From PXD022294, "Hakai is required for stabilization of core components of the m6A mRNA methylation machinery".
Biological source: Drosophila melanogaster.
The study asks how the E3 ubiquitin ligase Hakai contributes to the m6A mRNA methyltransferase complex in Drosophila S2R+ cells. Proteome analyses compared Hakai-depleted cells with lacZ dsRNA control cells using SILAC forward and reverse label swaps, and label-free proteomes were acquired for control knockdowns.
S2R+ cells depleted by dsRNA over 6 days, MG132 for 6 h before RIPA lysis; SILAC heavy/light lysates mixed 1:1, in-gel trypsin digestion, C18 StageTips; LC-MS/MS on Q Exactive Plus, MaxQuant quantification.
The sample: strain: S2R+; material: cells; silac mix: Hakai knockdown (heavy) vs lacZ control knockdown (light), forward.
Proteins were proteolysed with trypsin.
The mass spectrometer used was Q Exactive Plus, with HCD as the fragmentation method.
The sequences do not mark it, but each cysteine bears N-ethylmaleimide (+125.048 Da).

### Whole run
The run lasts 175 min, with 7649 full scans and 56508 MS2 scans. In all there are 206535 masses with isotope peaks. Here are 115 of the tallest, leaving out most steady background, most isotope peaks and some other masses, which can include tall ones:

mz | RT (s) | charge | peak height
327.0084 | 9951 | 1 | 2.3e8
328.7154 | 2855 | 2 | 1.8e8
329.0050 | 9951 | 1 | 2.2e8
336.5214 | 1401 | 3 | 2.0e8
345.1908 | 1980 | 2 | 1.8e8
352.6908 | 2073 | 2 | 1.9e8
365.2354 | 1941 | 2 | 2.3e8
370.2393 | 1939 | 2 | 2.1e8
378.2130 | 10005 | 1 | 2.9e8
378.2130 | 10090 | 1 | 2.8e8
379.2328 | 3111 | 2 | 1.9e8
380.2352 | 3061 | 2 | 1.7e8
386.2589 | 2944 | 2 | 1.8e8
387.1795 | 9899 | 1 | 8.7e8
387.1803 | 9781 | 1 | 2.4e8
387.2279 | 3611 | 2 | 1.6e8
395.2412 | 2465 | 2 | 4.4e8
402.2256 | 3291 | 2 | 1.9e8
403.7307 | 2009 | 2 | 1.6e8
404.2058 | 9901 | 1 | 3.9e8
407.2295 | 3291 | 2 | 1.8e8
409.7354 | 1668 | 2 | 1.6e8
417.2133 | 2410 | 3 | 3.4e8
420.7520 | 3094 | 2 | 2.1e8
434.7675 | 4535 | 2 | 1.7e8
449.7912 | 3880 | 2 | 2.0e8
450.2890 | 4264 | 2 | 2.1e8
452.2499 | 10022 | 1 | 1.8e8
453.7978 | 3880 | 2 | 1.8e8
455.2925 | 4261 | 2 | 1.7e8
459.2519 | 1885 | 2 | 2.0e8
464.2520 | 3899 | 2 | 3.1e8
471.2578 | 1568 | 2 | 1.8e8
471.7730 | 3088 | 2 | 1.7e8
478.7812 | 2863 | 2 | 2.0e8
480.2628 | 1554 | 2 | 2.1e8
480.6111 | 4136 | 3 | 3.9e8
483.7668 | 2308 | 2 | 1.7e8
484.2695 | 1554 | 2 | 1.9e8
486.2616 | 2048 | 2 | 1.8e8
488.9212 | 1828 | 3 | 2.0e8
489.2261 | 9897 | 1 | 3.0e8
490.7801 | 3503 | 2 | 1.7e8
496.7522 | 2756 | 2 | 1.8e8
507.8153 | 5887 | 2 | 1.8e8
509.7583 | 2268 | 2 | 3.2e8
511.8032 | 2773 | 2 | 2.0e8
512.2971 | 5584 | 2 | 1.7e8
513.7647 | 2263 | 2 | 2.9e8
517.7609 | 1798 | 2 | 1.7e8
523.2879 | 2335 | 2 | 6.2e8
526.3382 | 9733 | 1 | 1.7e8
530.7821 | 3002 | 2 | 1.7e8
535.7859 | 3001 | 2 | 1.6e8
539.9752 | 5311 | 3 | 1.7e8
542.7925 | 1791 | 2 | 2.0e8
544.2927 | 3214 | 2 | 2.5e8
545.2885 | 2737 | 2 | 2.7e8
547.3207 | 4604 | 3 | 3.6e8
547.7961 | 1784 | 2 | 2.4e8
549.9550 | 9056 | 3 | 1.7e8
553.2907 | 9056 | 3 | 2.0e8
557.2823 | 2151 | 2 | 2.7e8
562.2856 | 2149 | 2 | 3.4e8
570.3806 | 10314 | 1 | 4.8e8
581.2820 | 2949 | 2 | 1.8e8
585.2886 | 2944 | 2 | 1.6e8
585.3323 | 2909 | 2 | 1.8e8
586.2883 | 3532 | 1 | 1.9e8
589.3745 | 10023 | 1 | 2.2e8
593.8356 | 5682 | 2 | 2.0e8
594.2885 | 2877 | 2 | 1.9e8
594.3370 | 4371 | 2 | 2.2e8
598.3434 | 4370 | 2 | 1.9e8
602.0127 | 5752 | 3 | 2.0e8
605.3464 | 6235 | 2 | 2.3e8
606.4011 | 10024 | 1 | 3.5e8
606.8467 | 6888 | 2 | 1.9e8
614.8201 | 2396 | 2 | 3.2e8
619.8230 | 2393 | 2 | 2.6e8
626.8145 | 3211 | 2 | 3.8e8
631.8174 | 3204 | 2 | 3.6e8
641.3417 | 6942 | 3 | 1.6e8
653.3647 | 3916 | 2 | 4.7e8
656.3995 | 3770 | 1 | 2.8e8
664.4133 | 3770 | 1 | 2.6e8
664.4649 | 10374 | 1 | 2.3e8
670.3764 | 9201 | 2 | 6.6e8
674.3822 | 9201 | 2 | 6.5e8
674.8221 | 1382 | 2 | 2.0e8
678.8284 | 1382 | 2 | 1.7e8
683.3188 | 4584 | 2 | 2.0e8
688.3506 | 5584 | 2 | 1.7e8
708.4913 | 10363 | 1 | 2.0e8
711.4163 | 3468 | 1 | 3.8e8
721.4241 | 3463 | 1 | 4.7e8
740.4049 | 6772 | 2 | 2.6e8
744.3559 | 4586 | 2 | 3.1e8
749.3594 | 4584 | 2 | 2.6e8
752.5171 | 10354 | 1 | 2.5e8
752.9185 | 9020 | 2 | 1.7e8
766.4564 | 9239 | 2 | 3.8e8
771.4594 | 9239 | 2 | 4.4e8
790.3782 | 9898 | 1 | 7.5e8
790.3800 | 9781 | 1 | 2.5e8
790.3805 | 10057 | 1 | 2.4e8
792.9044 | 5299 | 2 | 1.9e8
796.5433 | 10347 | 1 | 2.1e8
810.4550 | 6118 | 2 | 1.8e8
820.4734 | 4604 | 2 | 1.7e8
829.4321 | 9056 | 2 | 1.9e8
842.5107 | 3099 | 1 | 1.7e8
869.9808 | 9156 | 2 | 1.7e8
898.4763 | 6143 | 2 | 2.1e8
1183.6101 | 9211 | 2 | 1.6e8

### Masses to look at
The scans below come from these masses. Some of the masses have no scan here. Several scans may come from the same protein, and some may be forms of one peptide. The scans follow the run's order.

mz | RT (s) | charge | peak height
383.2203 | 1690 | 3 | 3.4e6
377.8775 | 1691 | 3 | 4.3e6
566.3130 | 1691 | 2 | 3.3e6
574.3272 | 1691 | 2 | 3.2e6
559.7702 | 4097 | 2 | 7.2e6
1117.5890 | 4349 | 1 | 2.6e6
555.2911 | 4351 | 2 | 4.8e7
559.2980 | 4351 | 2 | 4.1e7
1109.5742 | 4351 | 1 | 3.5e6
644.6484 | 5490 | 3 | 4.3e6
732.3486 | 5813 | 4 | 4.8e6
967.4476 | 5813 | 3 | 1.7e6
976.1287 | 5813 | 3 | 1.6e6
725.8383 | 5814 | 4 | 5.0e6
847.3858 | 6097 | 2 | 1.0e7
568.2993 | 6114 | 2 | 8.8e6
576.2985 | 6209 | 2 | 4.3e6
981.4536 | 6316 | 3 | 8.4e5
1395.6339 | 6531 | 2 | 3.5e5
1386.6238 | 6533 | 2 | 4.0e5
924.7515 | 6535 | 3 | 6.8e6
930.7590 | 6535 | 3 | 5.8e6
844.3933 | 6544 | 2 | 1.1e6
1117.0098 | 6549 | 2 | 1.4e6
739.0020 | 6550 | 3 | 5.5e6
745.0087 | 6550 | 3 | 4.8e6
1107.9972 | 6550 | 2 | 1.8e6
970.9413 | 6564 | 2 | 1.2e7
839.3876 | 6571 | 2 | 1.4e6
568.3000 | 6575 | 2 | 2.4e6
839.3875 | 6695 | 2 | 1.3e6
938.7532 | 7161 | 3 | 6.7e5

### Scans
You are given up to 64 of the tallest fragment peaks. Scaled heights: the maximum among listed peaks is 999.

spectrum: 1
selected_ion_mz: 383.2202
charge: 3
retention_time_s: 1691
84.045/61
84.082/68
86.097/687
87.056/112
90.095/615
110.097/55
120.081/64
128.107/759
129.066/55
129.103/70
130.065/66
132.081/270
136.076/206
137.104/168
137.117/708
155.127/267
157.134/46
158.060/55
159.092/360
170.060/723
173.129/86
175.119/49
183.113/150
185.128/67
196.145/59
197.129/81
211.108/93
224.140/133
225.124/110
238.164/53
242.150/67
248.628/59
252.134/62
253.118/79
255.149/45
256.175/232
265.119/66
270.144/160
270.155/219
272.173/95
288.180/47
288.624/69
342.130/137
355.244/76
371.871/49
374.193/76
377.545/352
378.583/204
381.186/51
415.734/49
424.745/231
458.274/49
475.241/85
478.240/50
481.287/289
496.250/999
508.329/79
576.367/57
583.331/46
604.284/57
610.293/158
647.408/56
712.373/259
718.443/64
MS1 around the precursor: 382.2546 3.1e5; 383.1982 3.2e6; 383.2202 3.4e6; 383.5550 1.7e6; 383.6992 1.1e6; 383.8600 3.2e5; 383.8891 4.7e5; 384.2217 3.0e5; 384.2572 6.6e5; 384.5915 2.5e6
Peak identities: 155.127 y1, 256.175 y2, 355.244 y3, 583.331 y5, 712.373 y6, 424.745 y7^2, 481.287 y8^2, 137.117 y1-H2O, 238.164 y2-H2O, 272.173 a2, 377.545 precursor-NH3^3, 84.045 imm E-H2O, 86.097 imm L/I, 87.056 imm N, 159.092 imm W
Sequences that fit: {"WLK(+8)ENNVTK(+8)": "secure"}
From: Asparagine--tRNA ligase, cytoplasmic (AsnRS, Q9V434)

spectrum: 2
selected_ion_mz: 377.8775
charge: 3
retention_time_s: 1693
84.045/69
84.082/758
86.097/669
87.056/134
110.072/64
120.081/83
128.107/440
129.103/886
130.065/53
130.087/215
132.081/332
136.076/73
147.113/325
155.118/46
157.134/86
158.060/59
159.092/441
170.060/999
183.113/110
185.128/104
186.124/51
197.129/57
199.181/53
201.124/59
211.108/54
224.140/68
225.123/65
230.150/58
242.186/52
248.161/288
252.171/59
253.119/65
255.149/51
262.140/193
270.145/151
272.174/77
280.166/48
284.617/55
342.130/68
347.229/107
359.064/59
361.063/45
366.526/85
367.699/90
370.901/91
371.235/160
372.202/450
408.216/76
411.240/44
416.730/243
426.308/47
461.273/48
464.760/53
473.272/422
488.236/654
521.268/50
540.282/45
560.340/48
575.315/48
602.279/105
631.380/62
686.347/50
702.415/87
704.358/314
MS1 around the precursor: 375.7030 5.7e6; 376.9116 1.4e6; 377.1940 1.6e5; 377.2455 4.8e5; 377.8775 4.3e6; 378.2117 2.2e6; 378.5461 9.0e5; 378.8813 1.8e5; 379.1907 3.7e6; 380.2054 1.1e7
Peak identities: 147.113 y1, 248.161 y2, 347.229 y3, 461.273 y4, 575.315 y5, 704.358 y6, 416.730 y7^2, 473.272 y8^2, 129.103 y1-H2O, 130.087 y1-NH3, 230.150 y2-H2O, 686.347 y6-H2O, 408.216 y7-NH3^2, 464.760 y8-NH3^2, 411.240 b3-NH3, 540.282 b4-NH3, 272.174 a2, 372.202 precursor-NH3^3, 84.045 imm E-H2O, 84.082 imm K-NH3, 86.097 imm L/I, 87.056 imm N, 159.092 imm W
Sequences that fit: {"WLKENNVTK": "secure"}
From: Asparagine--tRNA ligase, cytoplasmic (AsnRS, Q9V434)

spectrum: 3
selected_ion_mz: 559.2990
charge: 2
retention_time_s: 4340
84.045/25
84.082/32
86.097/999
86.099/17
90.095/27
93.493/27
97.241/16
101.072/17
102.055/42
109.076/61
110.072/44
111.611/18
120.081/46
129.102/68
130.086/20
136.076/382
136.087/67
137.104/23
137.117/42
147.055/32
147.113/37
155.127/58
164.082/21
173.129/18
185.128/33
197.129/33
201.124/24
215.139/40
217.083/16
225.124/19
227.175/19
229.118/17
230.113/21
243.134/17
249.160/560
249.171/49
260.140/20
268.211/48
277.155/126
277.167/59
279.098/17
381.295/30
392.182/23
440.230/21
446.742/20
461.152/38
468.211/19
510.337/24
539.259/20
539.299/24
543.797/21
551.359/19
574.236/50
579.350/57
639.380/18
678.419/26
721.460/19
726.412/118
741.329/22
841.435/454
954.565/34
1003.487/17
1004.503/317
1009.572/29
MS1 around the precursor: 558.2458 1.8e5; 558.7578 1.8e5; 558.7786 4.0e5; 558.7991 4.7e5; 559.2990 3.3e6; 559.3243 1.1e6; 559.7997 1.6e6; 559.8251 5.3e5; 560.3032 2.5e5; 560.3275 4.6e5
Peak identities: 155.127 y1, 268.211 y2, 381.295 y3, 510.337 y4, 639.380 y5, 726.412 y6, 841.435 y7, 1004.503 y8, 277.155 b2, 392.182 b3, 137.117 y1-H2O, 249.160 a2, 215.139 EL-CO internal, 217.083 SE internal, 225.124 EL-H2O internal, 227.175 LL internal, 243.134 EL internal, 279.098 YD internal, 461.152 DSEE internal, 84.045 imm E-H2O, 86.097 imm L/I, 102.055 imm E, 136.076 imm Y
Sequences that fit: {"IYDSEELLK(+8)": "secure"}
From: Asparagine--tRNA ligase, cytoplasmic (AsnRS, Q9V434)

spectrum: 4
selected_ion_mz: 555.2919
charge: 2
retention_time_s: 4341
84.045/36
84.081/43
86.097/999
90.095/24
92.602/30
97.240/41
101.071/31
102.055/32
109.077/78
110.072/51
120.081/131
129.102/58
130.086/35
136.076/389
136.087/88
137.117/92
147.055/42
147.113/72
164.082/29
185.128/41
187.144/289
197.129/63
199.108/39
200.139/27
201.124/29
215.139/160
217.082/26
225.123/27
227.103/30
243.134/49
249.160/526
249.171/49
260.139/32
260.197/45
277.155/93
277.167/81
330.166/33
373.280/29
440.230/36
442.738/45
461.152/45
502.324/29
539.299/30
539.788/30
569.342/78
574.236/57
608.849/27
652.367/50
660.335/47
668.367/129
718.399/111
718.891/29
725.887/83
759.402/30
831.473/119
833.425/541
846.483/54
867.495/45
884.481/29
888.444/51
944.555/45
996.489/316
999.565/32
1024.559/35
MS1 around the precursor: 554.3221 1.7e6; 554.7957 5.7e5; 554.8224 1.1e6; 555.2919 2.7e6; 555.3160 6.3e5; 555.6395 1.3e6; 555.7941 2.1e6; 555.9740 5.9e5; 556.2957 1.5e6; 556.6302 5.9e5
Against scan 3, the neutral mass is about 8.01 Da lighter. Shared peaks include that scan's b2. Moved by the same mass: scan 3's y1 to 147.113, y2 to 260.197, y3 to 373.280, y4 to 502.324, y6 to 718.399.
Peak identities: 147.113 y1, 260.197 y2, 373.280 y3, 502.324 y4, 718.399 y6, 833.425 y7, 996.489 y8, 277.155 b2, 129.102 y1-H2O, 130.086 y1-NH3, 249.160 a2, 215.139 EL-CO internal, 217.082 SE internal, 225.123 EL-H2O internal, 243.134 EL internal, 461.152 DSEE internal, 84.045 imm E-H2O, 84.081 imm K-NH3, 86.097 imm L/I, 102.055 imm E, 136.076 imm Y
Sequences that fit: {"IYDSEELLK": "secure"}
From: Asparagine--tRNA ligase, cytoplasmic (AsnRS, Q9V434)

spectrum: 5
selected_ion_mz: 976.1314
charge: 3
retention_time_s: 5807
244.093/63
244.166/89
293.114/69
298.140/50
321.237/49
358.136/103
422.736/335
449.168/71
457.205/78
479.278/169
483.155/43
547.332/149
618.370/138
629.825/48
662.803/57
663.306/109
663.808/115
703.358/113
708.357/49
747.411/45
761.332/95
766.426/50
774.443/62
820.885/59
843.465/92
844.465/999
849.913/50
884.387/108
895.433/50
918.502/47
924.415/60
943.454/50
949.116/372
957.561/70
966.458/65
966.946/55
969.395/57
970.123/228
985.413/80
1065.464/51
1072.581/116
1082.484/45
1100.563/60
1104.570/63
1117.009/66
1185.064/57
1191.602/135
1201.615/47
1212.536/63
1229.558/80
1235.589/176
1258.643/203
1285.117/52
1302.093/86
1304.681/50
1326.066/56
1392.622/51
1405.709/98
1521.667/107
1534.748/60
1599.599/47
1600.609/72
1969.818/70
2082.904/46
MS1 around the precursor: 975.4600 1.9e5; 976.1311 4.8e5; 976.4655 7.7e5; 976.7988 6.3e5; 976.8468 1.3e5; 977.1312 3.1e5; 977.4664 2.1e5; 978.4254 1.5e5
Peak identities: 321.237 y2, 547.332 y4, 618.370 y5, 747.411 y6, 844.465 y7, 422.736 y7^2, 479.278 y8^2, 1072.581 y9, 1201.615 y10, 1258.643 y11, 629.825 y11^2, 1405.709 y12, 703.358 y12^2, 1534.748 y13, 1117.009 y19^2, 1185.064 y20^2, 1235.589 y21^2, 1285.117 y22^2, 244.093 b2, 358.136 b3, 457.205 b4, 924.415 b8, 1082.484 b10, 1229.558 b11, 1392.622 b12, 1521.667 b13, 761.332 b13^2, 1969.818 b17, 985.413 b17^2, 2082.904 b18, 1065.464 b10-NH3, 1212.536 b11-NH3, 970.123 precursor-H2O^3, 293.114 YE internal, 298.140 PEA internal, 449.168 FGED internal
Sequences that fit: {"ENNVTK(+8)DDGTFYEFGEDIPEAPER(+10)K(+8)": "secure"}
From: Asparagine--tRNA ligase, cytoplasmic (AsnRS, Q9V434)

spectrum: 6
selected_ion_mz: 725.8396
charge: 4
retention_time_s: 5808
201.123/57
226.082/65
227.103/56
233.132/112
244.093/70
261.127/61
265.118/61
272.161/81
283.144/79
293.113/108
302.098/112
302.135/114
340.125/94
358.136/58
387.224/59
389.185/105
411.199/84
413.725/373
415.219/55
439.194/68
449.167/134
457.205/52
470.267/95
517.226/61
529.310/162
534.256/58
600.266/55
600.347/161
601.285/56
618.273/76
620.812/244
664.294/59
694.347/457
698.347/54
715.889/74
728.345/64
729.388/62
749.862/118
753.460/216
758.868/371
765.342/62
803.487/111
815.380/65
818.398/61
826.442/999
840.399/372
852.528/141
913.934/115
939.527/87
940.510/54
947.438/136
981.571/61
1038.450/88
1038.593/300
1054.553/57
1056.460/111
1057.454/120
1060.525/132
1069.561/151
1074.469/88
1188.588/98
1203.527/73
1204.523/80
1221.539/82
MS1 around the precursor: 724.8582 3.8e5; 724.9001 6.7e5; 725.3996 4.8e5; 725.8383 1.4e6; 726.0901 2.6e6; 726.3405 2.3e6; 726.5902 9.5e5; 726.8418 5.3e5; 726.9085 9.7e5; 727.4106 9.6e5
Relative to scan 5, this peptide measures about 26.04 Da lighter. Recurring here: scan 5's b2, b3 and b4.
Peak identities: 529.310 y4, 600.347 y5, 729.388 y6, 826.442 y7, 413.725 y7^2, 939.527 y8, 470.267 y8^2, 1054.553 y9, 620.812 y11^2, 694.347 y12^2, 758.868 y13^2, 840.399 y14^2, 913.934 y15^2, 815.380 y21^3, 244.093 b2, 358.136 b3, 457.205 b4, 1074.469 b10, 1221.539 b11, 749.862 y13-H2O^2, 226.082 b2-H2O, 340.125 b3-H2O, 439.194 b4-H2O, 1056.460 b10-H2O, 1203.527 b11-H2O, 1204.523 b11-NH3, 201.123 VT internal, 227.103 PE internal, 265.118 YE-CO internal, 293.113 YE internal, 302.098 GED internal, 449.167 FGED internal, 1057.454 b10-H2O M+1
Sequences that fit: {"ENNVTKDDGTFYEFGEDIPEAPERK": "secure"}
From: Asparagine--tRNA ligase, cytoplasmic (AsnRS, Q9V434)

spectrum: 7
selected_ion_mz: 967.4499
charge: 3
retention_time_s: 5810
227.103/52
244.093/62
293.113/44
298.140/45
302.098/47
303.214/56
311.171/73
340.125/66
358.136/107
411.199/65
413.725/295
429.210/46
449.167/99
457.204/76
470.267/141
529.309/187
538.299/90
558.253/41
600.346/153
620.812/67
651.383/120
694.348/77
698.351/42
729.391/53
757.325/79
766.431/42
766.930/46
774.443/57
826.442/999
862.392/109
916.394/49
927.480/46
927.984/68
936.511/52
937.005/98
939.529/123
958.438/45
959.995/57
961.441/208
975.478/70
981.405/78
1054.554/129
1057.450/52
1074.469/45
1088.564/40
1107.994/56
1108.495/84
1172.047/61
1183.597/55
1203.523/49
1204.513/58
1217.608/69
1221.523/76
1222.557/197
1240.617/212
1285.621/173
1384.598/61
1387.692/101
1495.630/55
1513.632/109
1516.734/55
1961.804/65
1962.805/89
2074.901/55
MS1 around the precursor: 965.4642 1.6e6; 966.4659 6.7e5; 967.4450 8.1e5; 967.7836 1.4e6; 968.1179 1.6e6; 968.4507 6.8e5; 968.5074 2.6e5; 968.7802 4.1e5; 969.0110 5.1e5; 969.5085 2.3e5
Same neutral mass as scan 6, in a different charge state and at about the same time. Shared peaks include scan 6's y6, y7, y7^2, y8, y8^2, y9, y11^2 and y12^2.
Peak identities: 303.214 y2, 529.309 y4, 600.346 y5, 729.391 y6, 826.442 y7, 413.725 y7^2, 939.529 y8, 470.267 y8^2, 1054.554 y9, 1183.597 y10, 1240.617 y11, 620.812 y11^2, 1387.692 y12, 694.348 y12^2, 1516.734 y13, 1107.994 y19^2, 1172.047 y20^2, 1222.557 y21^2, 244.093 b2, 358.136 b3, 457.204 b4, 558.253 b5, 916.394 b8, 1074.469 b10, 1384.598 b12, 1513.632 b13, 757.325 b13^2, 1961.804 b17, 981.405 b17^2, 2074.901 b18, 340.125 b3-H2O, 1057.450 b10-NH3, 1203.523 b11-H2O, 1204.513 b11-NH3, 1495.630 b13-H2O, 429.210 a4, 961.441 precursor-H2O^3, 227.103 PE internal, 293.113 YE internal, 298.140 PEA internal, 302.098 GED internal, 449.167 FGED internal, 1108.495 y19^2 M+1, 1962.805 b17 M+1
Sequences that fit: {"ENNVTKDDGTFYEFGEDIPEAPERK": "secure"}
From: Asparagine--tRNA ligase, cytoplasmic (AsnRS, Q9V434)

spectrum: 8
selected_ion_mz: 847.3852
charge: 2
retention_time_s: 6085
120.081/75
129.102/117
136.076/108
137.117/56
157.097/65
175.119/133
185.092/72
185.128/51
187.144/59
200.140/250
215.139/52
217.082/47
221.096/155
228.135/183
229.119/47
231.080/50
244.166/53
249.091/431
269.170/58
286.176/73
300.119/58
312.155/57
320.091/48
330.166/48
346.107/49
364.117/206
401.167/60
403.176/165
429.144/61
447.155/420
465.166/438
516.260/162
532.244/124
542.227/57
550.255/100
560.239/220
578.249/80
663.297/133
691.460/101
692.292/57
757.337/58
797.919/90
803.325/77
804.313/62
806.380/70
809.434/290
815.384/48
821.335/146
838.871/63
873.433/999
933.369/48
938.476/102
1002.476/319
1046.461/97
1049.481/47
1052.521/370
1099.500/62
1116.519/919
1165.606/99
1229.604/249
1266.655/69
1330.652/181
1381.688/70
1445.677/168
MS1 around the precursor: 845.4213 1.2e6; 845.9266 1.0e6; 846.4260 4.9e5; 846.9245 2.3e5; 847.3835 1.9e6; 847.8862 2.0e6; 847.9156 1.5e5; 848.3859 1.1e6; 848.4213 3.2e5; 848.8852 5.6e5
Peak identities: 175.119 y1, 403.176 y2, 516.260 y3, 663.297 y4, 873.433 y6, 1002.476 y7, 1116.519 y8, 1229.604 y9, 1330.652 y10, 1445.677 y11, 249.091 b2, 364.117 b3, 465.166 b4, 578.249 b5, 692.292 b6, 821.335 b7, 809.434 y6-CH4SO, 938.476 y7-CH4SO, 1052.521 y8-CH4SO, 1099.500 y8-NH3, 550.255 y8-NH3^2, 1165.606 y9-CH4SO, 1266.655 y10-CH4SO, 1381.688 y11-CH4SO, 185.092 b2-CH4SO, 231.080 b2-H2O, 300.119 b3-CH4SO, 346.107 b3-H2O, 401.167 b4-CH4SO, 447.155 b4-H2O, 560.239 b5-H2O, 757.337 b7-CH4SO, 803.325 b7-H2O, 804.313 b7-NH3, 221.096 a2, 815.384 precursor-CH4SO^2, 838.871 precursor-NH3^2, 187.144 TI-CO internal, 200.140 IN-CO internal, 215.139 TI internal, 217.082 TD internal, 228.135 IN internal, 312.155 DTI-H2O internal, 330.166 DTI internal
Sequences that fit: {"M(ox)TDTINEPIM(ox)LCR": "secure"}
From: Asparagine--tRNA ligase, cytoplasmic (AsnRS, Q9V434)

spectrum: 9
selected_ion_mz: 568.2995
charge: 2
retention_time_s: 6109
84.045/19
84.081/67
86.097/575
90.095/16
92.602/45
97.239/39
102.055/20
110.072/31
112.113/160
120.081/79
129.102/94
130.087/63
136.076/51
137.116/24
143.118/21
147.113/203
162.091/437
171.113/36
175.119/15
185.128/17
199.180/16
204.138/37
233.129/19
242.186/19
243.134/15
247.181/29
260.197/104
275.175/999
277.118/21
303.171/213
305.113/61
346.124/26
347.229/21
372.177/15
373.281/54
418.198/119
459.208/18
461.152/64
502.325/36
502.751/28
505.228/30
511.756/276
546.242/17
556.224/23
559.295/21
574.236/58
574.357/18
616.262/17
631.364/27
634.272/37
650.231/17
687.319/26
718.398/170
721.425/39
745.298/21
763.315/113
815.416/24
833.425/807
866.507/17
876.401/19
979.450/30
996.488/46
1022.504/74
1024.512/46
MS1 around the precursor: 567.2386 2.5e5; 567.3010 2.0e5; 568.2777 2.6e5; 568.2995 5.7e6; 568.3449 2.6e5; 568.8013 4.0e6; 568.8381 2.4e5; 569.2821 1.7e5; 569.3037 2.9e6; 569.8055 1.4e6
Relative to scan 4, this peptide measures about 26.02 Da heavier. Recurring here: that scan's y1, y2, y3, y4, y6, y7 and y8. Shifted by that mass: scan 4's b2 to 303.171.
Peak identities: 147.113 y1, 260.197 y2, 373.281 y3, 502.325 y4, 631.364 y5, 718.398 y6, 833.425 y7, 996.488 y8, 303.171 b2, 418.198 b3, 505.228 b4, 634.272 b5, 763.315 b6, 876.401 b7, 129.102 y1-H2O, 130.087 y1-NH3, 242.186 y2-H2O, 815.416 y7-H2O, 616.262 b5-H2O, 745.298 b6-H2O, 112.113 a1, 275.175 a2, 559.295 precursor-H2O^2, 243.134 EL internal, 346.124 SEE internal, 372.177 EEL internal, 459.208 SEEL internal, 461.152 DSEE internal, 84.045 imm E-H2O, 84.081 imm K-NH3, 86.097 imm L/I, 102.055 imm E, 136.076 imm Y
Sequences that fit: {"(+26)-IYDSEELLK": "favoured"}
From: Asparagine--tRNA ligase, cytoplasmic (AsnRS, Q9V434), if the peptide is right

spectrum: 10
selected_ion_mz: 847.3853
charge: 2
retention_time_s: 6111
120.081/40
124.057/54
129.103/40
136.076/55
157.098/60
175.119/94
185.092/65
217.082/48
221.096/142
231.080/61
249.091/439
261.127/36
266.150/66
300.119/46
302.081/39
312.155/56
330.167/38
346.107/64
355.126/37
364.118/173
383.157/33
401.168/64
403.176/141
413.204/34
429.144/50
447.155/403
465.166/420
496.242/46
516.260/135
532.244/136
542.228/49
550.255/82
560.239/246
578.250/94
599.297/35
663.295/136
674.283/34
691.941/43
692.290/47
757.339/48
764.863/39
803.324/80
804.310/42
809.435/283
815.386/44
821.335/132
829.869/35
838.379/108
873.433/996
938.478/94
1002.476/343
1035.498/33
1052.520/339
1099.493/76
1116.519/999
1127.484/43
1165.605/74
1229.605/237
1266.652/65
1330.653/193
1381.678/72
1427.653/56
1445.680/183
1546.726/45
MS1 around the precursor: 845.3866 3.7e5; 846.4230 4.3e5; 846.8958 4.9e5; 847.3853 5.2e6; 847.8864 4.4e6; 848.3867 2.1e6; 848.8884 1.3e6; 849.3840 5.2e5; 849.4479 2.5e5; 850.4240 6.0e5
The same precursor as scan 8 and at about the same time. The peaks in common include that scan's y3, y4, y6, y7, y8, y9, y10 and y11.
Peak identities: 175.119 y1, 403.176 y2, 516.260 y3, 663.295 y4, 873.433 y6, 1002.476 y7, 1116.519 y8, 1229.605 y9, 1330.653 y10, 1445.680 y11, 1546.726 y12, 249.091 b2, 364.118 b3, 465.166 b4, 578.250 b5, 692.290 b6, 821.335 b7, 599.297 y4-CH4SO, 809.435 y6-CH4SO, 938.478 y7-CH4SO, 1052.520 y8-CH4SO, 1099.493 y8-NH3, 550.255 y8-NH3^2, 1165.605 y9-CH4SO, 1266.652 y10-CH4SO, 1381.678 y11-CH4SO, 764.863 y12-H2O^2, 185.092 b2-CH4SO, 231.080 b2-H2O, 300.119 b3-CH4SO, 346.107 b3-H2O, 401.168 b4-CH4SO, 447.155 b4-H2O, 560.239 b5-H2O, 674.283 b6-H2O, 757.339 b7-CH4SO, 803.324 b7-H2O, 804.310 b7-NH3, 221.096 a2, 815.386 precursor-CH4SO^2, 838.379 precursor-H2O^2, 217.082 TD internal, 261.127 IM(ox) internal, 312.155 DTI-H2O internal, 330.167 DTI internal
Sequences that fit: {"M(ox)TDTINEPIM(ox)LCR": "secure"}
From: Asparagine--tRNA ligase, cytoplasmic (AsnRS, Q9V434)

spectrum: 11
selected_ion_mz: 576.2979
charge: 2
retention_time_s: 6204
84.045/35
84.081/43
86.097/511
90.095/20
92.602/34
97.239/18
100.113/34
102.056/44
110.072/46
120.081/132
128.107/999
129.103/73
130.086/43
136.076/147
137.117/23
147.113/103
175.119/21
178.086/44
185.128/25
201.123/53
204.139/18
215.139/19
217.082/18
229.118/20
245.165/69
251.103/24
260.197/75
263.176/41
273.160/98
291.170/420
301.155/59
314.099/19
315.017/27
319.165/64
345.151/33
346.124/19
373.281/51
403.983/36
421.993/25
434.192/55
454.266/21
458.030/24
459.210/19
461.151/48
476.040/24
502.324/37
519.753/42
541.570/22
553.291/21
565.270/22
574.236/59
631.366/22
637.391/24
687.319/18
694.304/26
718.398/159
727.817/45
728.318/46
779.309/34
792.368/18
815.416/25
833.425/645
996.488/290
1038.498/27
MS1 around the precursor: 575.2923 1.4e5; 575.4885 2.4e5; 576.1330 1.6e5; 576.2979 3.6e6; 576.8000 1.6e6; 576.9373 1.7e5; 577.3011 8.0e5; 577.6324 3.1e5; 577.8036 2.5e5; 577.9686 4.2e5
Relative to scan 4, the neutral mass is about 42.01 Da heavier. The peaks in common include scan 4's y1, y2, y3, y4, y6, y7 and y8. Shifted by that mass: scan 4's b2 to 319.165.
Peak identities: 147.113 y1, 260.197 y2, 373.281 y3, 502.324 y4, 631.366 y5, 718.398 y6, 833.425 y7, 996.488 y8, 319.165 b2, 434.192 b3, 779.309 b6, 129.103 y1-H2O, 130.086 y1-NH3, 815.416 y7-H2O, 301.155 b2-H2O, 128.107 a1, 291.170 a2, 217.082 SE internal, 346.124 SEE internal, 459.210 SEEL internal, 461.151 DSEE internal, 84.045 imm E-H2O, 84.081 imm K-NH3, 86.097 imm L/I, 102.056 imm E, 136.076 imm Y
Sequences that fit: {"(ac)-IYDSEELLK": "favoured"}
From: Asparagine--tRNA ligase, cytoplasmic (AsnRS, Q9V434), if the peptide is right

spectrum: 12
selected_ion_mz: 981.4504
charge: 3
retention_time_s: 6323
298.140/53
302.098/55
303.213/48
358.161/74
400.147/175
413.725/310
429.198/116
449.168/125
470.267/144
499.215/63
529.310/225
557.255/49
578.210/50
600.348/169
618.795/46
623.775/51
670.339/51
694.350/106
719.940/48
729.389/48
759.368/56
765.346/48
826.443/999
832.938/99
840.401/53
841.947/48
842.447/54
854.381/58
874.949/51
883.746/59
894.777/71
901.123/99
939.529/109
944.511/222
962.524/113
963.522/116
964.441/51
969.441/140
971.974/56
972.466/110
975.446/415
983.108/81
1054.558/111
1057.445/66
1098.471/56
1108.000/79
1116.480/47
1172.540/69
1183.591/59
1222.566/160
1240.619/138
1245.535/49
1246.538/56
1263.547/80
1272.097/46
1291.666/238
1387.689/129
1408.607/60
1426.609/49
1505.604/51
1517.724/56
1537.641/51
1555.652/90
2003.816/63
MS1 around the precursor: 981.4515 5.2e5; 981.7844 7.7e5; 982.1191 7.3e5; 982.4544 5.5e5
Relative to scan 6, this peptide measures about 42.00 Da heavier. Shared peaks include that scan's y6, y7, y7^2, y8, y8^2, y9, y12^2 and y14^2. Moved by the same mass: that scan's b4 to 499.215, b10 to 1116.480, b11 to 1263.547.
Peak identities: 303.213 y2, 529.310 y4, 600.348 y5, 729.389 y6, 826.443 y7, 413.725 y7^2, 939.529 y8, 470.267 y8^2, 1054.558 y9, 1183.591 y10, 1240.619 y11, 1387.689 y12, 694.350 y12^2, 840.401 y14^2, 1108.000 y19^2, 1222.566 y21^2, 1272.097 y22^2, 400.147 b3, 499.215 b4, 1116.480 b10, 1263.547 b11, 1426.609 b12, 1555.652 b13, 2003.816 b17, 1098.471 b10-H2O, 1245.535 b11-H2O, 1246.538 b11-NH3, 1408.607 b12-H2O, 1537.641 b13-H2O, 975.446 precursor-H2O^3, 298.140 PEA internal, 302.098 GED internal, 358.161 EDI internal, 449.168 FGED internal
Sequences that fit: {"(ac)-ENNVTKDDGTFYEFGEDIPEAPERK": "favoured"}
From: Asparagine--tRNA ligase, cytoplasmic (AsnRS, Q9V434), if the peptide is right

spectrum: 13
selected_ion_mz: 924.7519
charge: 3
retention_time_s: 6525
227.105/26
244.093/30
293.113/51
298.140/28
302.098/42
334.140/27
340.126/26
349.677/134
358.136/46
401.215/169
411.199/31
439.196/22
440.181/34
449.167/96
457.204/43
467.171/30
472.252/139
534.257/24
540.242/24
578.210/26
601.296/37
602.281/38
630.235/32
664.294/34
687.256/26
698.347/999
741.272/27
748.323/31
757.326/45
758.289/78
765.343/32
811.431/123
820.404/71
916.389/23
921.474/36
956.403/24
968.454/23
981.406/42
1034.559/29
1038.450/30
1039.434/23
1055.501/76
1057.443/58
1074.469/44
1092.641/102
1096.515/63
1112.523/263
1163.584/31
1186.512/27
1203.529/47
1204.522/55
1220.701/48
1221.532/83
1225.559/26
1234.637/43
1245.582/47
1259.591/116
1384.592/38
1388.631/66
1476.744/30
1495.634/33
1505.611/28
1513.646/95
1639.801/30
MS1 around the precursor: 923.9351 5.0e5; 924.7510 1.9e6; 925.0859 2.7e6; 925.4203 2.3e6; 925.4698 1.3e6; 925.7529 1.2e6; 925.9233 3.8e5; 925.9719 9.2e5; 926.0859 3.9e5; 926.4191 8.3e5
Relative to scan 7, this peptide measures about 128.09 Da lighter. The peaks in common include that scan's b2, b3, b4, b10, b12, b13, b13^2 and b17^2. Moved by the same mass, divided by the ion's charge: that scan's y4 to 401.215 (y3 here), y5 to 472.252 (y4 here), y6 to 601.296 (y5 here), y7 to 698.347 (y6 here), y7^2 to 349.677 (y6^2 here).
Peak identities: 401.215 y3, 472.252 y4, 601.296 y5, 698.347 y6, 349.677 y6^2, 811.431 y7, 1055.501 y9, 1112.523 y10, 1259.591 y11, 1388.631 y12, 244.093 b2, 358.136 b3, 457.204 b4, 1074.469 b10, 1221.532 b11, 1384.592 b12, 1513.646 b13, 757.326 b13^2, 981.406 b17^2, 1186.512 b21^2, 340.126 b3-H2O, 439.196 b4-H2O, 440.181 b4-NH3, 540.242 b5-H2O, 956.403 b9-NH3, 1057.443 b10-NH3, 1203.529 b11-H2O, 1204.522 b11-NH3, 1495.634 b13-H2O, 748.323 b13-H2O^2, 227.105 PE internal, 293.113 YE internal, 298.140 PEA internal, 302.098 GED internal, 334.140 EFG internal, 449.167 FGED internal
Sequences that fit: {"ENNVTKDDGTFYEFGEDIPEAPER": "secure"}
From: Asparagine--tRNA ligase, cytoplasmic (AsnRS, Q9V434)

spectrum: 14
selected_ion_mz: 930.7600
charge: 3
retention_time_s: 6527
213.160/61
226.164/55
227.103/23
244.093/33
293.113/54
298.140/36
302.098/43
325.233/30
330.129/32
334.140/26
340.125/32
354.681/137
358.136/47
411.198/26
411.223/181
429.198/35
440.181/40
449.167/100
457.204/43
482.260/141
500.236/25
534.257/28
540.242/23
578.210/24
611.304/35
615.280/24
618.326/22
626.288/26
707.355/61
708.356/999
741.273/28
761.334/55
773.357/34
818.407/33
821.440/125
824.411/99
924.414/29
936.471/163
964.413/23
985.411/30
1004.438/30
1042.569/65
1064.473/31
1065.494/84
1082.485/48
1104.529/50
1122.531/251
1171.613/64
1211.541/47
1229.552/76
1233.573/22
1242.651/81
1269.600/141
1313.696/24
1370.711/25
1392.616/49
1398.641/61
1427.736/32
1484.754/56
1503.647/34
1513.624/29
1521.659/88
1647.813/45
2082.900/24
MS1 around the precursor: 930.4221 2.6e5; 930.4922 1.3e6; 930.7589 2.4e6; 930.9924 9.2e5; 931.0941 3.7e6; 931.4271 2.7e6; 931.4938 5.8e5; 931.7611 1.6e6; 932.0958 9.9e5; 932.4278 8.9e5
Against scan 5, this peptide measures about 136.11 Da lighter. The peaks in common include that scan's b8, b10, b11, b12, b13, b13^2, b17^2 and b18. Moved by the same mass, divided by the ion's charge: that scan's y4 to 411.223 (y3 here), y5 to 482.260 (y4 here), y6 to 611.304 (y5 here), y7 to 708.356 (y6 here), y7^2 to 354.681 (y6^2 here).
Peak identities: 411.223 y3, 482.260 y4, 611.304 y5, 708.356 y6, 354.681 y6^2, 821.440 y7, 936.471 y8, 1122.531 y10, 1269.600 y11, 1398.641 y12, 244.093 b2, 358.136 b3, 457.204 b4, 924.414 b8, 1082.485 b10, 1229.552 b11, 615.280 b11^2, 1392.616 b12, 1521.659 b13, 761.334 b13^2, 985.411 b17^2, 2082.900 b18, 1104.529 y10-H2O, 340.125 b3-H2O, 440.181 b4-NH3, 540.242 b5-H2O, 964.413 b9-NH3, 1064.473 b10-H2O, 1211.541 b11-H2O, 1503.647 b13-H2O, 227.103 PE internal, 293.113 YE internal, 298.140 PEA internal, 302.098 GED internal, 334.140 EFG internal, 449.167 FGED internal
Sequences that fit: {"ENNVTK(+8)DDGTFYEFGEDIPEAPER(+10)": "secure"}
From: Asparagine--tRNA ligase, cytoplasmic (AsnRS, Q9V434)

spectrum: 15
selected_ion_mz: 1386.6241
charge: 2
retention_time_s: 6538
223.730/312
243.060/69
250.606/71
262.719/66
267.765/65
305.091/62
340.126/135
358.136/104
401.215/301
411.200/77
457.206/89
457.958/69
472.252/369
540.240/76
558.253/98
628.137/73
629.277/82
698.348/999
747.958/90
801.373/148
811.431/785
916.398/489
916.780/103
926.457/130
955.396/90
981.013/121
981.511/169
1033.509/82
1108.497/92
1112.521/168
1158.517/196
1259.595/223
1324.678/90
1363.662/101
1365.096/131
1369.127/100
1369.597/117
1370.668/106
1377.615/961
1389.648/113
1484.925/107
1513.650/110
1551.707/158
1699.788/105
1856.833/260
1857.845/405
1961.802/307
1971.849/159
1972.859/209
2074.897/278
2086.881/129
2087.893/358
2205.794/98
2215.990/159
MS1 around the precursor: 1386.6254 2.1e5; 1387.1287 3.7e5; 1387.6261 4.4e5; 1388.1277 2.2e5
The same neutral mass as scan 13, at another charge and at about the same time. Recurring here: that scan's b4, b13, y3, y4, y6, y7, y10 and y11.
Peak identities: 401.215 y3, 472.252 y4, 698.348 y6, 811.431 y7, 926.457 y8, 1112.521 y10, 1259.595 y11, 1551.707 y13, 1856.833 y16, 1971.849 y17, 2086.881 y18, 1158.517 y20^2, 358.136 b3, 457.206 b4, 558.253 b5, 801.373 b7, 916.398 b8, 1513.650 b13, 1961.802 b17, 2074.897 b18, 340.126 b3-H2O, 540.240 b5-H2O, 1377.615 precursor-H2O^2, 1857.845 y16 M+1, 1972.859 y17 M+1
Sequences that fit: {"ENNVTKDDGTFYEFGEDIPEAPER": "secure"}
From: Asparagine--tRNA ligase, cytoplasmic (AsnRS, Q9V434)

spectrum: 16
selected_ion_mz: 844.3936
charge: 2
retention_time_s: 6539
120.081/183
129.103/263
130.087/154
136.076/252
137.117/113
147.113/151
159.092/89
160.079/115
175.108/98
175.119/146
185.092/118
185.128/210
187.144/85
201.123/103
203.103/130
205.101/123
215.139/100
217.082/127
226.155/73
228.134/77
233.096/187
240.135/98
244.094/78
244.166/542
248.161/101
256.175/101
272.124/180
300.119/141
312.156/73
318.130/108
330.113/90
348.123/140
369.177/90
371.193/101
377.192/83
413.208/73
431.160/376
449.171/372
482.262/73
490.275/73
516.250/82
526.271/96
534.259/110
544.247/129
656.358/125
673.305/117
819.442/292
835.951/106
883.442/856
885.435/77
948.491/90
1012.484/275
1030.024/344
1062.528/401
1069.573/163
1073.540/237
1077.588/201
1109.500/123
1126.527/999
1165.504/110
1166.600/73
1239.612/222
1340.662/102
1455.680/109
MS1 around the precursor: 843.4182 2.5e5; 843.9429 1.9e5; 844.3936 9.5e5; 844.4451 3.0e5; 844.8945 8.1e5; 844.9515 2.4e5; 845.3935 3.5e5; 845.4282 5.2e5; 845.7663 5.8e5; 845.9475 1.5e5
Peak identities: 185.128 y1, 526.271 y3, 673.305 y4, 883.442 y6, 1012.484 y7, 1126.527 y8, 1239.612 y9, 1340.662 y10, 1455.680 y11, 233.096 b2, 348.123 b3, 449.171 b4, 819.442 y6-CH4SO, 948.491 y7-CH4SO, 1062.528 y8-CH4SO, 1109.500 y8-NH3, 330.113 b3-H2O, 431.160 b4-H2O, 544.247 b5-H2O, 205.101 a2, 187.144 TI-CO internal, 215.139 TI internal, 217.082 TD internal, 228.134 IN internal, 244.094 NE internal, 300.119 TDT-H2O internal, 318.130 TDT internal
Sequences that fit: {"MTDTINEPIM(ox)LCR(+10)": "secure"}
From: Asparagine--tRNA ligase, cytoplasmic (AsnRS, Q9V434)

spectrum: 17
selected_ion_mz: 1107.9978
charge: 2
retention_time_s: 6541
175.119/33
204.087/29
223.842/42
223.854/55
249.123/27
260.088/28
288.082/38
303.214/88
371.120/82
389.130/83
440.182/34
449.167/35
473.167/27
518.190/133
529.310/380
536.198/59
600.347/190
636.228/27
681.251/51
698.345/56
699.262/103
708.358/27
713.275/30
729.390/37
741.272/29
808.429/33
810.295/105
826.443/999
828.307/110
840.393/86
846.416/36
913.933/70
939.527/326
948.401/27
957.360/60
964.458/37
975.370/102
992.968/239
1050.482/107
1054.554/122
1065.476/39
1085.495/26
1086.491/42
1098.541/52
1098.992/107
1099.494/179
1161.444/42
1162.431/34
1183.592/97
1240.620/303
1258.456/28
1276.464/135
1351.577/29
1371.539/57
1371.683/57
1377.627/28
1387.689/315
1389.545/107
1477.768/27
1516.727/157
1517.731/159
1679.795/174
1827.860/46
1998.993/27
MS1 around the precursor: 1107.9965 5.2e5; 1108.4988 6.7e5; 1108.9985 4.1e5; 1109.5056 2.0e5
Against scan 7, the neutral mass is about 685.35 Da lighter. Recurring here: that scan's y6, y7, y8, y9, y10, y11, y12 and y13. Moved by the same mass: that scan's b10 to 389.130 (b4 here), b12 to 699.262 (b6 here), b17 to 1276.464 (b11 here), b18 to 1389.545 (b12 here).
Peak identities: 303.214 y2, 529.310 y4, 600.347 y5, 729.390 y6, 826.443 y7, 939.527 y8, 1054.554 y9, 1183.592 y10, 1240.620 y11, 1387.689 y12, 1516.727 y13, 1679.795 y14, 840.393 y14^2, 913.933 y15^2, 964.458 y16^2, 992.968 y17^2, 1050.482 y18^2, 288.082 b3, 389.130 b4, 536.198 b5, 699.262 b6, 828.307 b7, 975.370 b8, 1161.444 b10, 1276.464 b11, 1389.545 b12, 808.429 y7-H2O, 371.120 b4-H2O, 518.190 b5-H2O, 681.251 b6-H2O, 810.295 b7-H2O, 957.360 b8-H2O, 1258.456 b11-H2O, 1371.539 b12-H2O, 260.088 a3, 1098.992 precursor-H2O^2, 249.123 TF internal, 440.182 FYE internal, 449.167 FGED internal, 1099.494 precursor-H2O^2 M+1, 1517.731 y13 M+1
Sequences that fit: {"DDGTFYEFGEDIPEAPERK": "secure"}
From: Asparagine--tRNA ligase, cytoplasmic (AsnRS, Q9V434)

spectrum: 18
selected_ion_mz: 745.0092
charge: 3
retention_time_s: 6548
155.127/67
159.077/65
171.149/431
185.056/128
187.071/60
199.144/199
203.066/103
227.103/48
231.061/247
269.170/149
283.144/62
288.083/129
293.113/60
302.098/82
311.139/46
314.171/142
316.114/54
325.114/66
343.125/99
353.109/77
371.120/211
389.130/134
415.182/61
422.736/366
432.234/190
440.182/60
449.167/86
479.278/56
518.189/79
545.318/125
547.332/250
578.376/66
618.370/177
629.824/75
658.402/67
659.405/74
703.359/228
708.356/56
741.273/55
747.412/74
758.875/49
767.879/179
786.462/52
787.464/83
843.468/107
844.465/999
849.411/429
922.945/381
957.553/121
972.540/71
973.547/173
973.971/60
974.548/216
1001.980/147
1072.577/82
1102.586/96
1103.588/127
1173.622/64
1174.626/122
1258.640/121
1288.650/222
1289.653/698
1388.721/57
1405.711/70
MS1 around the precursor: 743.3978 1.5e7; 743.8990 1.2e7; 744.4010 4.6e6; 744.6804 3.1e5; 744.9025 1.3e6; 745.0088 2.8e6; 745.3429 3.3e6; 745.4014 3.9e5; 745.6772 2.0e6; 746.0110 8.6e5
Relative to scan 5, this peptide measures about 693.37 Da lighter. The peaks in common include that scan's y7, y7^2, y8^2, y9, y11, y11^2, y12 and y12^2.
Peak identities: 155.127 y1, 547.332 y4, 618.370 y5, 747.412 y6, 844.465 y7, 422.736 y7^2, 957.553 y8, 479.278 y8^2, 1072.577 y9, 1258.640 y11, 629.824 y11^2, 1405.711 y12, 703.359 y12^2, 767.879 y13^2, 849.411 y14^2, 922.945 y15^2, 1001.980 y17^2, 231.061 b2, 288.083 b3, 389.130 b4, 758.875 y13-H2O^2, 371.120 b4-H2O, 518.189 b5-H2O, 203.066 a2, 159.077 GT internal, 187.071 GE internal, 227.103 PE internal, 283.144 FY-CO internal, 293.113 YE internal, 302.098 GED internal, 311.139 FY internal, 415.182 GEDI internal, 440.182 FYE internal, 449.167 FGED internal
Sequences that fit: {"DDGTFYEFGEDIPEAPER(+10)K(+8)": "secure"}
From: Asparagine--tRNA ligase, cytoplasmic (AsnRS, Q9V434)

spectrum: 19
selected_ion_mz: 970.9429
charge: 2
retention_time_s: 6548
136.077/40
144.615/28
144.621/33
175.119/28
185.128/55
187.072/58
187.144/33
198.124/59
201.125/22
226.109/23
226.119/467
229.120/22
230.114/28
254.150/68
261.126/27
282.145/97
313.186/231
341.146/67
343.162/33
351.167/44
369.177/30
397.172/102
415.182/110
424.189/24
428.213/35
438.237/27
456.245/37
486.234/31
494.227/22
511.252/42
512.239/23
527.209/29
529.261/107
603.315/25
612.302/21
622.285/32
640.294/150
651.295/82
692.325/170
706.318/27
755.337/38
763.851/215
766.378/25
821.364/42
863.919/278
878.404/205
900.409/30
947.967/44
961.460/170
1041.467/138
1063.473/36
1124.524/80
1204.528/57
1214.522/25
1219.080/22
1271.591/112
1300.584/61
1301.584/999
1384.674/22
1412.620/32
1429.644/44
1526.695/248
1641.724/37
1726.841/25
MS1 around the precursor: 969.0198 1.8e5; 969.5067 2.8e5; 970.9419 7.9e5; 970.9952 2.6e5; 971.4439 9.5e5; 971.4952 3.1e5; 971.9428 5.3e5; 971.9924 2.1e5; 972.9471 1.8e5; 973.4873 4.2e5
Peak identities: 185.128 y1, 313.186 y2, 428.213 y3, 529.261 y4, 692.325 y5, 878.404 y6, 1041.467 y7, 1204.528 y8, 1301.584 y9, 651.295 y9^2, 1429.644 y10, 1526.695 y11, 763.851 y11^2, 1641.724 y12, 821.364 y12^2, 187.072 b2, 415.182 b4, 512.239 b5, 640.294 b6, 900.409 b8, 1063.473 b9, 1412.620 b11, 511.252 y4-H2O, 706.318 y10-H2O^2, 755.337 y11-NH3^2, 282.145 b3-H2O, 397.172 b4-H2O, 494.227 b5-H2O, 622.285 b6-H2O, 612.302 a6, 198.124 PQ-CO internal, 201.125 ID-CO internal, 226.119 PQ internal, 229.120 ID internal, 261.126 PY internal, 341.146 DPQ internal, 424.189 PYY internal, 486.234 PQPY internal, 136.077 imm Y
Sequences that fit: {"EGIDPQPYYWYTDQR(+10)": "secure"}
From: Asparagine--tRNA ligase, cytoplasmic (AsnRS, Q9V434)

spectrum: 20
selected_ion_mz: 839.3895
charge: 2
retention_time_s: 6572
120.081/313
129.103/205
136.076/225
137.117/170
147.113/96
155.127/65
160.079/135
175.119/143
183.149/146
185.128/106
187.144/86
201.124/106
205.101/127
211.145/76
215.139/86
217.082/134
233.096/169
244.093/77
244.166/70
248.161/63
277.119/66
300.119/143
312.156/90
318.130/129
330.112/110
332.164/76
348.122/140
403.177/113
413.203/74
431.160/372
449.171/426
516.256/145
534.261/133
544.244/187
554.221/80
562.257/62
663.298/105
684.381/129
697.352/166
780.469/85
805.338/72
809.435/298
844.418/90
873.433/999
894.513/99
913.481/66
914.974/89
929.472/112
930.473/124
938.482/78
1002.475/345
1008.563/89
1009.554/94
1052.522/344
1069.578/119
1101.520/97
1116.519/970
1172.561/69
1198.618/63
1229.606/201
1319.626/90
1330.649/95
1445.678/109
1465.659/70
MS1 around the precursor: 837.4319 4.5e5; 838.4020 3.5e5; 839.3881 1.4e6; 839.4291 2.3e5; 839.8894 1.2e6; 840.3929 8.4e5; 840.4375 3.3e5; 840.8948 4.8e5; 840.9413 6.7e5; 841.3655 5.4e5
Relative to scan 8, the neutral mass is about 15.99 Da lighter. The peaks in common include that scan's y3, y4, y6, y7, y8, y9, y10 and y11. Shifted by that mass: that scan's b2 to 233.096, b3 to 348.122, b4 to 449.171, b5 to 562.257, b7 to 805.338.
Peak identities: 175.119 y1, 403.177 y2, 516.256 y3, 663.298 y4, 873.433 y6, 1002.475 y7, 1116.519 y8, 1229.606 y9, 1330.649 y10, 1445.678 y11, 233.096 b2, 348.122 b3, 449.171 b4, 562.257 b5, 805.338 b7, 809.435 y6-CH4SO, 938.482 y7-CH4SO, 1052.522 y8-CH4SO, 330.112 b3-H2O, 431.160 b4-H2O, 544.244 b5-H2O, 205.101 a2, 534.261 a5, 183.149 PI-CO internal, 187.144 TI-CO internal, 211.145 PI internal, 215.139 TI internal, 217.082 TD internal, 244.093 NE internal, 300.119 TDT-H2O internal, 318.130 TDT internal
Sequences that fit: {"MTDTINEPIM(ox)LCR": "secure"}
From: Asparagine--tRNA ligase, cytoplasmic (AsnRS, Q9V434)

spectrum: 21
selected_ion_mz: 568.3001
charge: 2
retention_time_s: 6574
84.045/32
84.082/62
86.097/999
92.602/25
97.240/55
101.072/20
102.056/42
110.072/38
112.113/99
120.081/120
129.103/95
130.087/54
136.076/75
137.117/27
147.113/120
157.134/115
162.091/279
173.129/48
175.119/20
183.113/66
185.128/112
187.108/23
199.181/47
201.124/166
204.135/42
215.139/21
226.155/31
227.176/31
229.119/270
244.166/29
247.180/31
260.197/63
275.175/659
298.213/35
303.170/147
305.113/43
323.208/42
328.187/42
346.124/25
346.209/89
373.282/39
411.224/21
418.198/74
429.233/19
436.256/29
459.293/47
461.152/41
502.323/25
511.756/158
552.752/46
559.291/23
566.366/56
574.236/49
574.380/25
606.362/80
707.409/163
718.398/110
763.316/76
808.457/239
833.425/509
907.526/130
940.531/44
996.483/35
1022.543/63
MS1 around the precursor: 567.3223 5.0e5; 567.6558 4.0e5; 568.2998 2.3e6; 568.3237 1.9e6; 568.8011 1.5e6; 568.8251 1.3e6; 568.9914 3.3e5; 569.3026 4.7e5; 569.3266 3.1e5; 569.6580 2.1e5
Compared with scan 4, the neutral mass is about 26.02 Da heavier. Recurring here: that scan's y1, y2, y3, y4, y6, y7 and y8. Moved by the same mass: that scan's b2 to 303.170.
Peak identities: 147.113 y1, 260.197 y2, 373.282 y3, 502.323 y4, 718.398 y6, 833.425 y7, 996.483 y8, 303.170 b2, 418.198 b3, 763.316 b6, 129.103 y1-H2O, 130.087 y1-NH3, 112.113 a1, 275.175 a2, 559.291 precursor-H2O^2, 199.181 LL-CO internal, 227.176 LL internal, 346.124 SEE internal, 461.152 DSEE internal, 84.045 imm E-H2O, 84.082 imm K-NH3, 86.097 imm L/I, 102.056 imm E, 136.076 imm Y
Sequences that fit: {"(+26)-IYDSEELLK": "favoured"}
From: Asparagine--tRNA ligase, cytoplasmic (AsnRS, Q9V434), if the peptide is right

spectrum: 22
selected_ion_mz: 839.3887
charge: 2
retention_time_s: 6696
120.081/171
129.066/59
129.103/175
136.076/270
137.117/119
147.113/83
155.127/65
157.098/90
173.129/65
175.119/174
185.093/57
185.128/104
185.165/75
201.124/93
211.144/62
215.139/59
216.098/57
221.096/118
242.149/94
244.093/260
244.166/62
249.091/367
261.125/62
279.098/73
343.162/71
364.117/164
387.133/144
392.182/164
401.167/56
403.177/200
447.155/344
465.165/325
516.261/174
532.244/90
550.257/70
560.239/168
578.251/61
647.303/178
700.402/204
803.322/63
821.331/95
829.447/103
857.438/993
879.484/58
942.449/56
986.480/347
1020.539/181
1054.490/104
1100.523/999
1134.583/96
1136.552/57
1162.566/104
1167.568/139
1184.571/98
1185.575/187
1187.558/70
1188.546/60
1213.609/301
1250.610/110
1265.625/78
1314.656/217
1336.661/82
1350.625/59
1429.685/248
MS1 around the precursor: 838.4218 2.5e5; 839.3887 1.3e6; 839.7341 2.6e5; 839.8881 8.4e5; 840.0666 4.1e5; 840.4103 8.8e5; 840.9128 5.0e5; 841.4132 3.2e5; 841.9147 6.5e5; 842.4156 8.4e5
The same precursor as scan 20, but 2 min later. A modification may sit on another residue here, which would move the fragments between the two sites. Shared peaks include that scan's y1, y2 and y3.
Peak identities: 175.119 y1, 403.177 y2, 516.261 y3, 647.303 y4, 857.438 y6, 986.480 y7, 1100.523 y8, 1213.609 y9, 1314.656 y10, 1429.685 y11, 249.091 b2, 364.117 b3, 465.165 b4, 578.251 b5, 821.331 b7, 185.093 b2-CH4SO, 401.167 b4-CH4SO, 447.155 b4-H2O, 560.239 b5-H2O, 803.322 b7-H2O, 221.096 a2, 550.257 a5, 211.144 PI internal, 215.139 TI internal, 216.098 NE-CO internal, 244.093 NE internal
Sequences that fit: {"M(ox)TDTINEPIMLCR": "secure"}
From: Asparagine--tRNA ligase, cytoplasmic (AsnRS, Q9V434)

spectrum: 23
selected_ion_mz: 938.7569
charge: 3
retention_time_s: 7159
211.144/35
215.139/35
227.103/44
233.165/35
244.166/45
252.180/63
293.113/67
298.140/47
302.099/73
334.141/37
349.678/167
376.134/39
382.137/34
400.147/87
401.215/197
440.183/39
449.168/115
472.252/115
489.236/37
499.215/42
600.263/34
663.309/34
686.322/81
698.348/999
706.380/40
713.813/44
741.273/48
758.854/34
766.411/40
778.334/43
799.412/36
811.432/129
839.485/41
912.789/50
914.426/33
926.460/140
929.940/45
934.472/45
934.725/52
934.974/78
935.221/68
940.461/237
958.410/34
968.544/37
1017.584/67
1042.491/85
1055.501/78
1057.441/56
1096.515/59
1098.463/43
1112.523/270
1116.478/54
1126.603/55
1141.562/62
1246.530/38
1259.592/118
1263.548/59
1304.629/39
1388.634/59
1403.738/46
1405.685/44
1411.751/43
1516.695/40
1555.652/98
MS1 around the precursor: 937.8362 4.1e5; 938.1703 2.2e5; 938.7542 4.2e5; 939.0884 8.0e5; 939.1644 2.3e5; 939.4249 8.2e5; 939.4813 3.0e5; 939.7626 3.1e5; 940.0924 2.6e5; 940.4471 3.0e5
Relative to scan 13, the neutral mass is about 42.01 Da heavier. Recurring here: scan 13's y4, y6, y6^2, y7, y9, y10, y11 and y12. Shifted by that mass: scan 13's b3 to 400.147, b4 to 499.215, b10 to 1116.478, b11 to 1263.548, b13 to 1555.652.
Peak identities: 401.215 y3, 472.252 y4, 698.348 y6, 349.678 y6^2, 811.432 y7, 926.460 y8, 1055.501 y9, 1112.523 y10, 1259.592 y11, 1388.634 y12, 400.147 b3, 499.215 b4, 600.263 b5, 958.410 b8, 1116.478 b10, 1263.548 b11, 713.813 b12^2, 1555.652 b13, 778.334 b13^2, 382.137 b3-H2O, 1098.463 b10-H2O, 1246.530 b11-NH3, 211.144 IP internal, 227.103 PE internal, 293.113 YE internal, 298.140 PEA internal, 302.099 GED internal, 334.141 EFG internal, 440.183 FYE internal, 449.168 FGED internal
Sequences that fit: {"(ac)-ENNVTKDDGTFYEFGEDIPEAPER": "probable"}
From: Asparagine--tRNA ligase, cytoplasmic (AsnRS, Q9V434)

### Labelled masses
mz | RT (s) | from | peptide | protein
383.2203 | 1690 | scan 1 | WLK(+8)ENNVTK(+8) | AsnRS
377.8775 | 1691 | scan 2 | WLKENNVTK | AsnRS
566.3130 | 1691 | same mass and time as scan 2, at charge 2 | WLKENNVTK | AsnRS
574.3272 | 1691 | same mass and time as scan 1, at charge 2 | WLK(+8)ENNVTK(+8) | AsnRS
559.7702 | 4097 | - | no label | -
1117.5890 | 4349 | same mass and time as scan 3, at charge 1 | IYDSEELLK(+8) | AsnRS
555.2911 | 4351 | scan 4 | IYDSEELLK | AsnRS
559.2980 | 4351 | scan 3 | IYDSEELLK(+8) | AsnRS
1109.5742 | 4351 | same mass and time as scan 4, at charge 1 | IYDSEELLK | AsnRS
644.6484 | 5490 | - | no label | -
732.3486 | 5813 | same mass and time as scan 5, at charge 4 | ENNVTK(+8)DDGTFYEFGEDIPEAPER(+10)K(+8) | AsnRS
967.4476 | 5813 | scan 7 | ENNVTKDDGTFYEFGEDIPEAPERK | AsnRS
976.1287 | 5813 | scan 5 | ENNVTK(+8)DDGTFYEFGEDIPEAPER(+10)K(+8) | AsnRS
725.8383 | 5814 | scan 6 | ENNVTKDDGTFYEFGEDIPEAPERK | AsnRS
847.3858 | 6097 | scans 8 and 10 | M(ox)TDTINEPIM(ox)LCR | AsnRS
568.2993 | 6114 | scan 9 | (+26)-IYDSEELLK (uncertain) | AsnRS, if the peptide is right
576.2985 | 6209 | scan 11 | (ac)-IYDSEELLK (uncertain) | AsnRS, if the peptide is right
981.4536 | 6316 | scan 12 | (ac)-ENNVTKDDGTFYEFGEDIPEAPERK (uncertain) | AsnRS, if the peptide is right
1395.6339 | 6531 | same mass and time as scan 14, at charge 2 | ENNVTK(+8)DDGTFYEFGEDIPEAPER(+10) | AsnRS
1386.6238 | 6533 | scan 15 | ENNVTKDDGTFYEFGEDIPEAPER | AsnRS
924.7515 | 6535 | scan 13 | ENNVTKDDGTFYEFGEDIPEAPER | AsnRS
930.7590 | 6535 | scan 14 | ENNVTK(+8)DDGTFYEFGEDIPEAPER(+10) | AsnRS
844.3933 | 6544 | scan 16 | MTDTINEPIM(ox)LCR(+10) | AsnRS
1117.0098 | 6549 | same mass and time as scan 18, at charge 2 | DDGTFYEFGEDIPEAPER(+10)K(+8) | AsnRS
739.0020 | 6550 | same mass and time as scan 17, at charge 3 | DDGTFYEFGEDIPEAPERK | AsnRS
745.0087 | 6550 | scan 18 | DDGTFYEFGEDIPEAPER(+10)K(+8) | AsnRS
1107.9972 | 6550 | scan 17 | DDGTFYEFGEDIPEAPERK | AsnRS
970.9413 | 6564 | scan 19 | EGIDPQPYYWYTDQR(+10) | AsnRS
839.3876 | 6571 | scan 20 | MTDTINEPIM(ox)LCR | AsnRS
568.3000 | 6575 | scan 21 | (+26)-IYDSEELLK (uncertain) | AsnRS, if the peptide is right
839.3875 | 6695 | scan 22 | M(ox)TDTINEPIMLCR | AsnRS
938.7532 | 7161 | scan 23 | (ac)-ENNVTKDDGTFYEFGEDIPEAPER | AsnRS

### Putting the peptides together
- Scans 1, 2, 3, 4, 5, 6, 7, 8, 10, 13, 14, 15, 16, 17, 18, 19, 20, 22 and 23: 7 peptides of Asparagine--tRNA ligase, cytoplasmic (AsnRS, Q9V434). These scans cover residues 409-449, 489-497 and 502-516 of its 558 residues. Scans 9, 11, 12 and 21 may belong here too.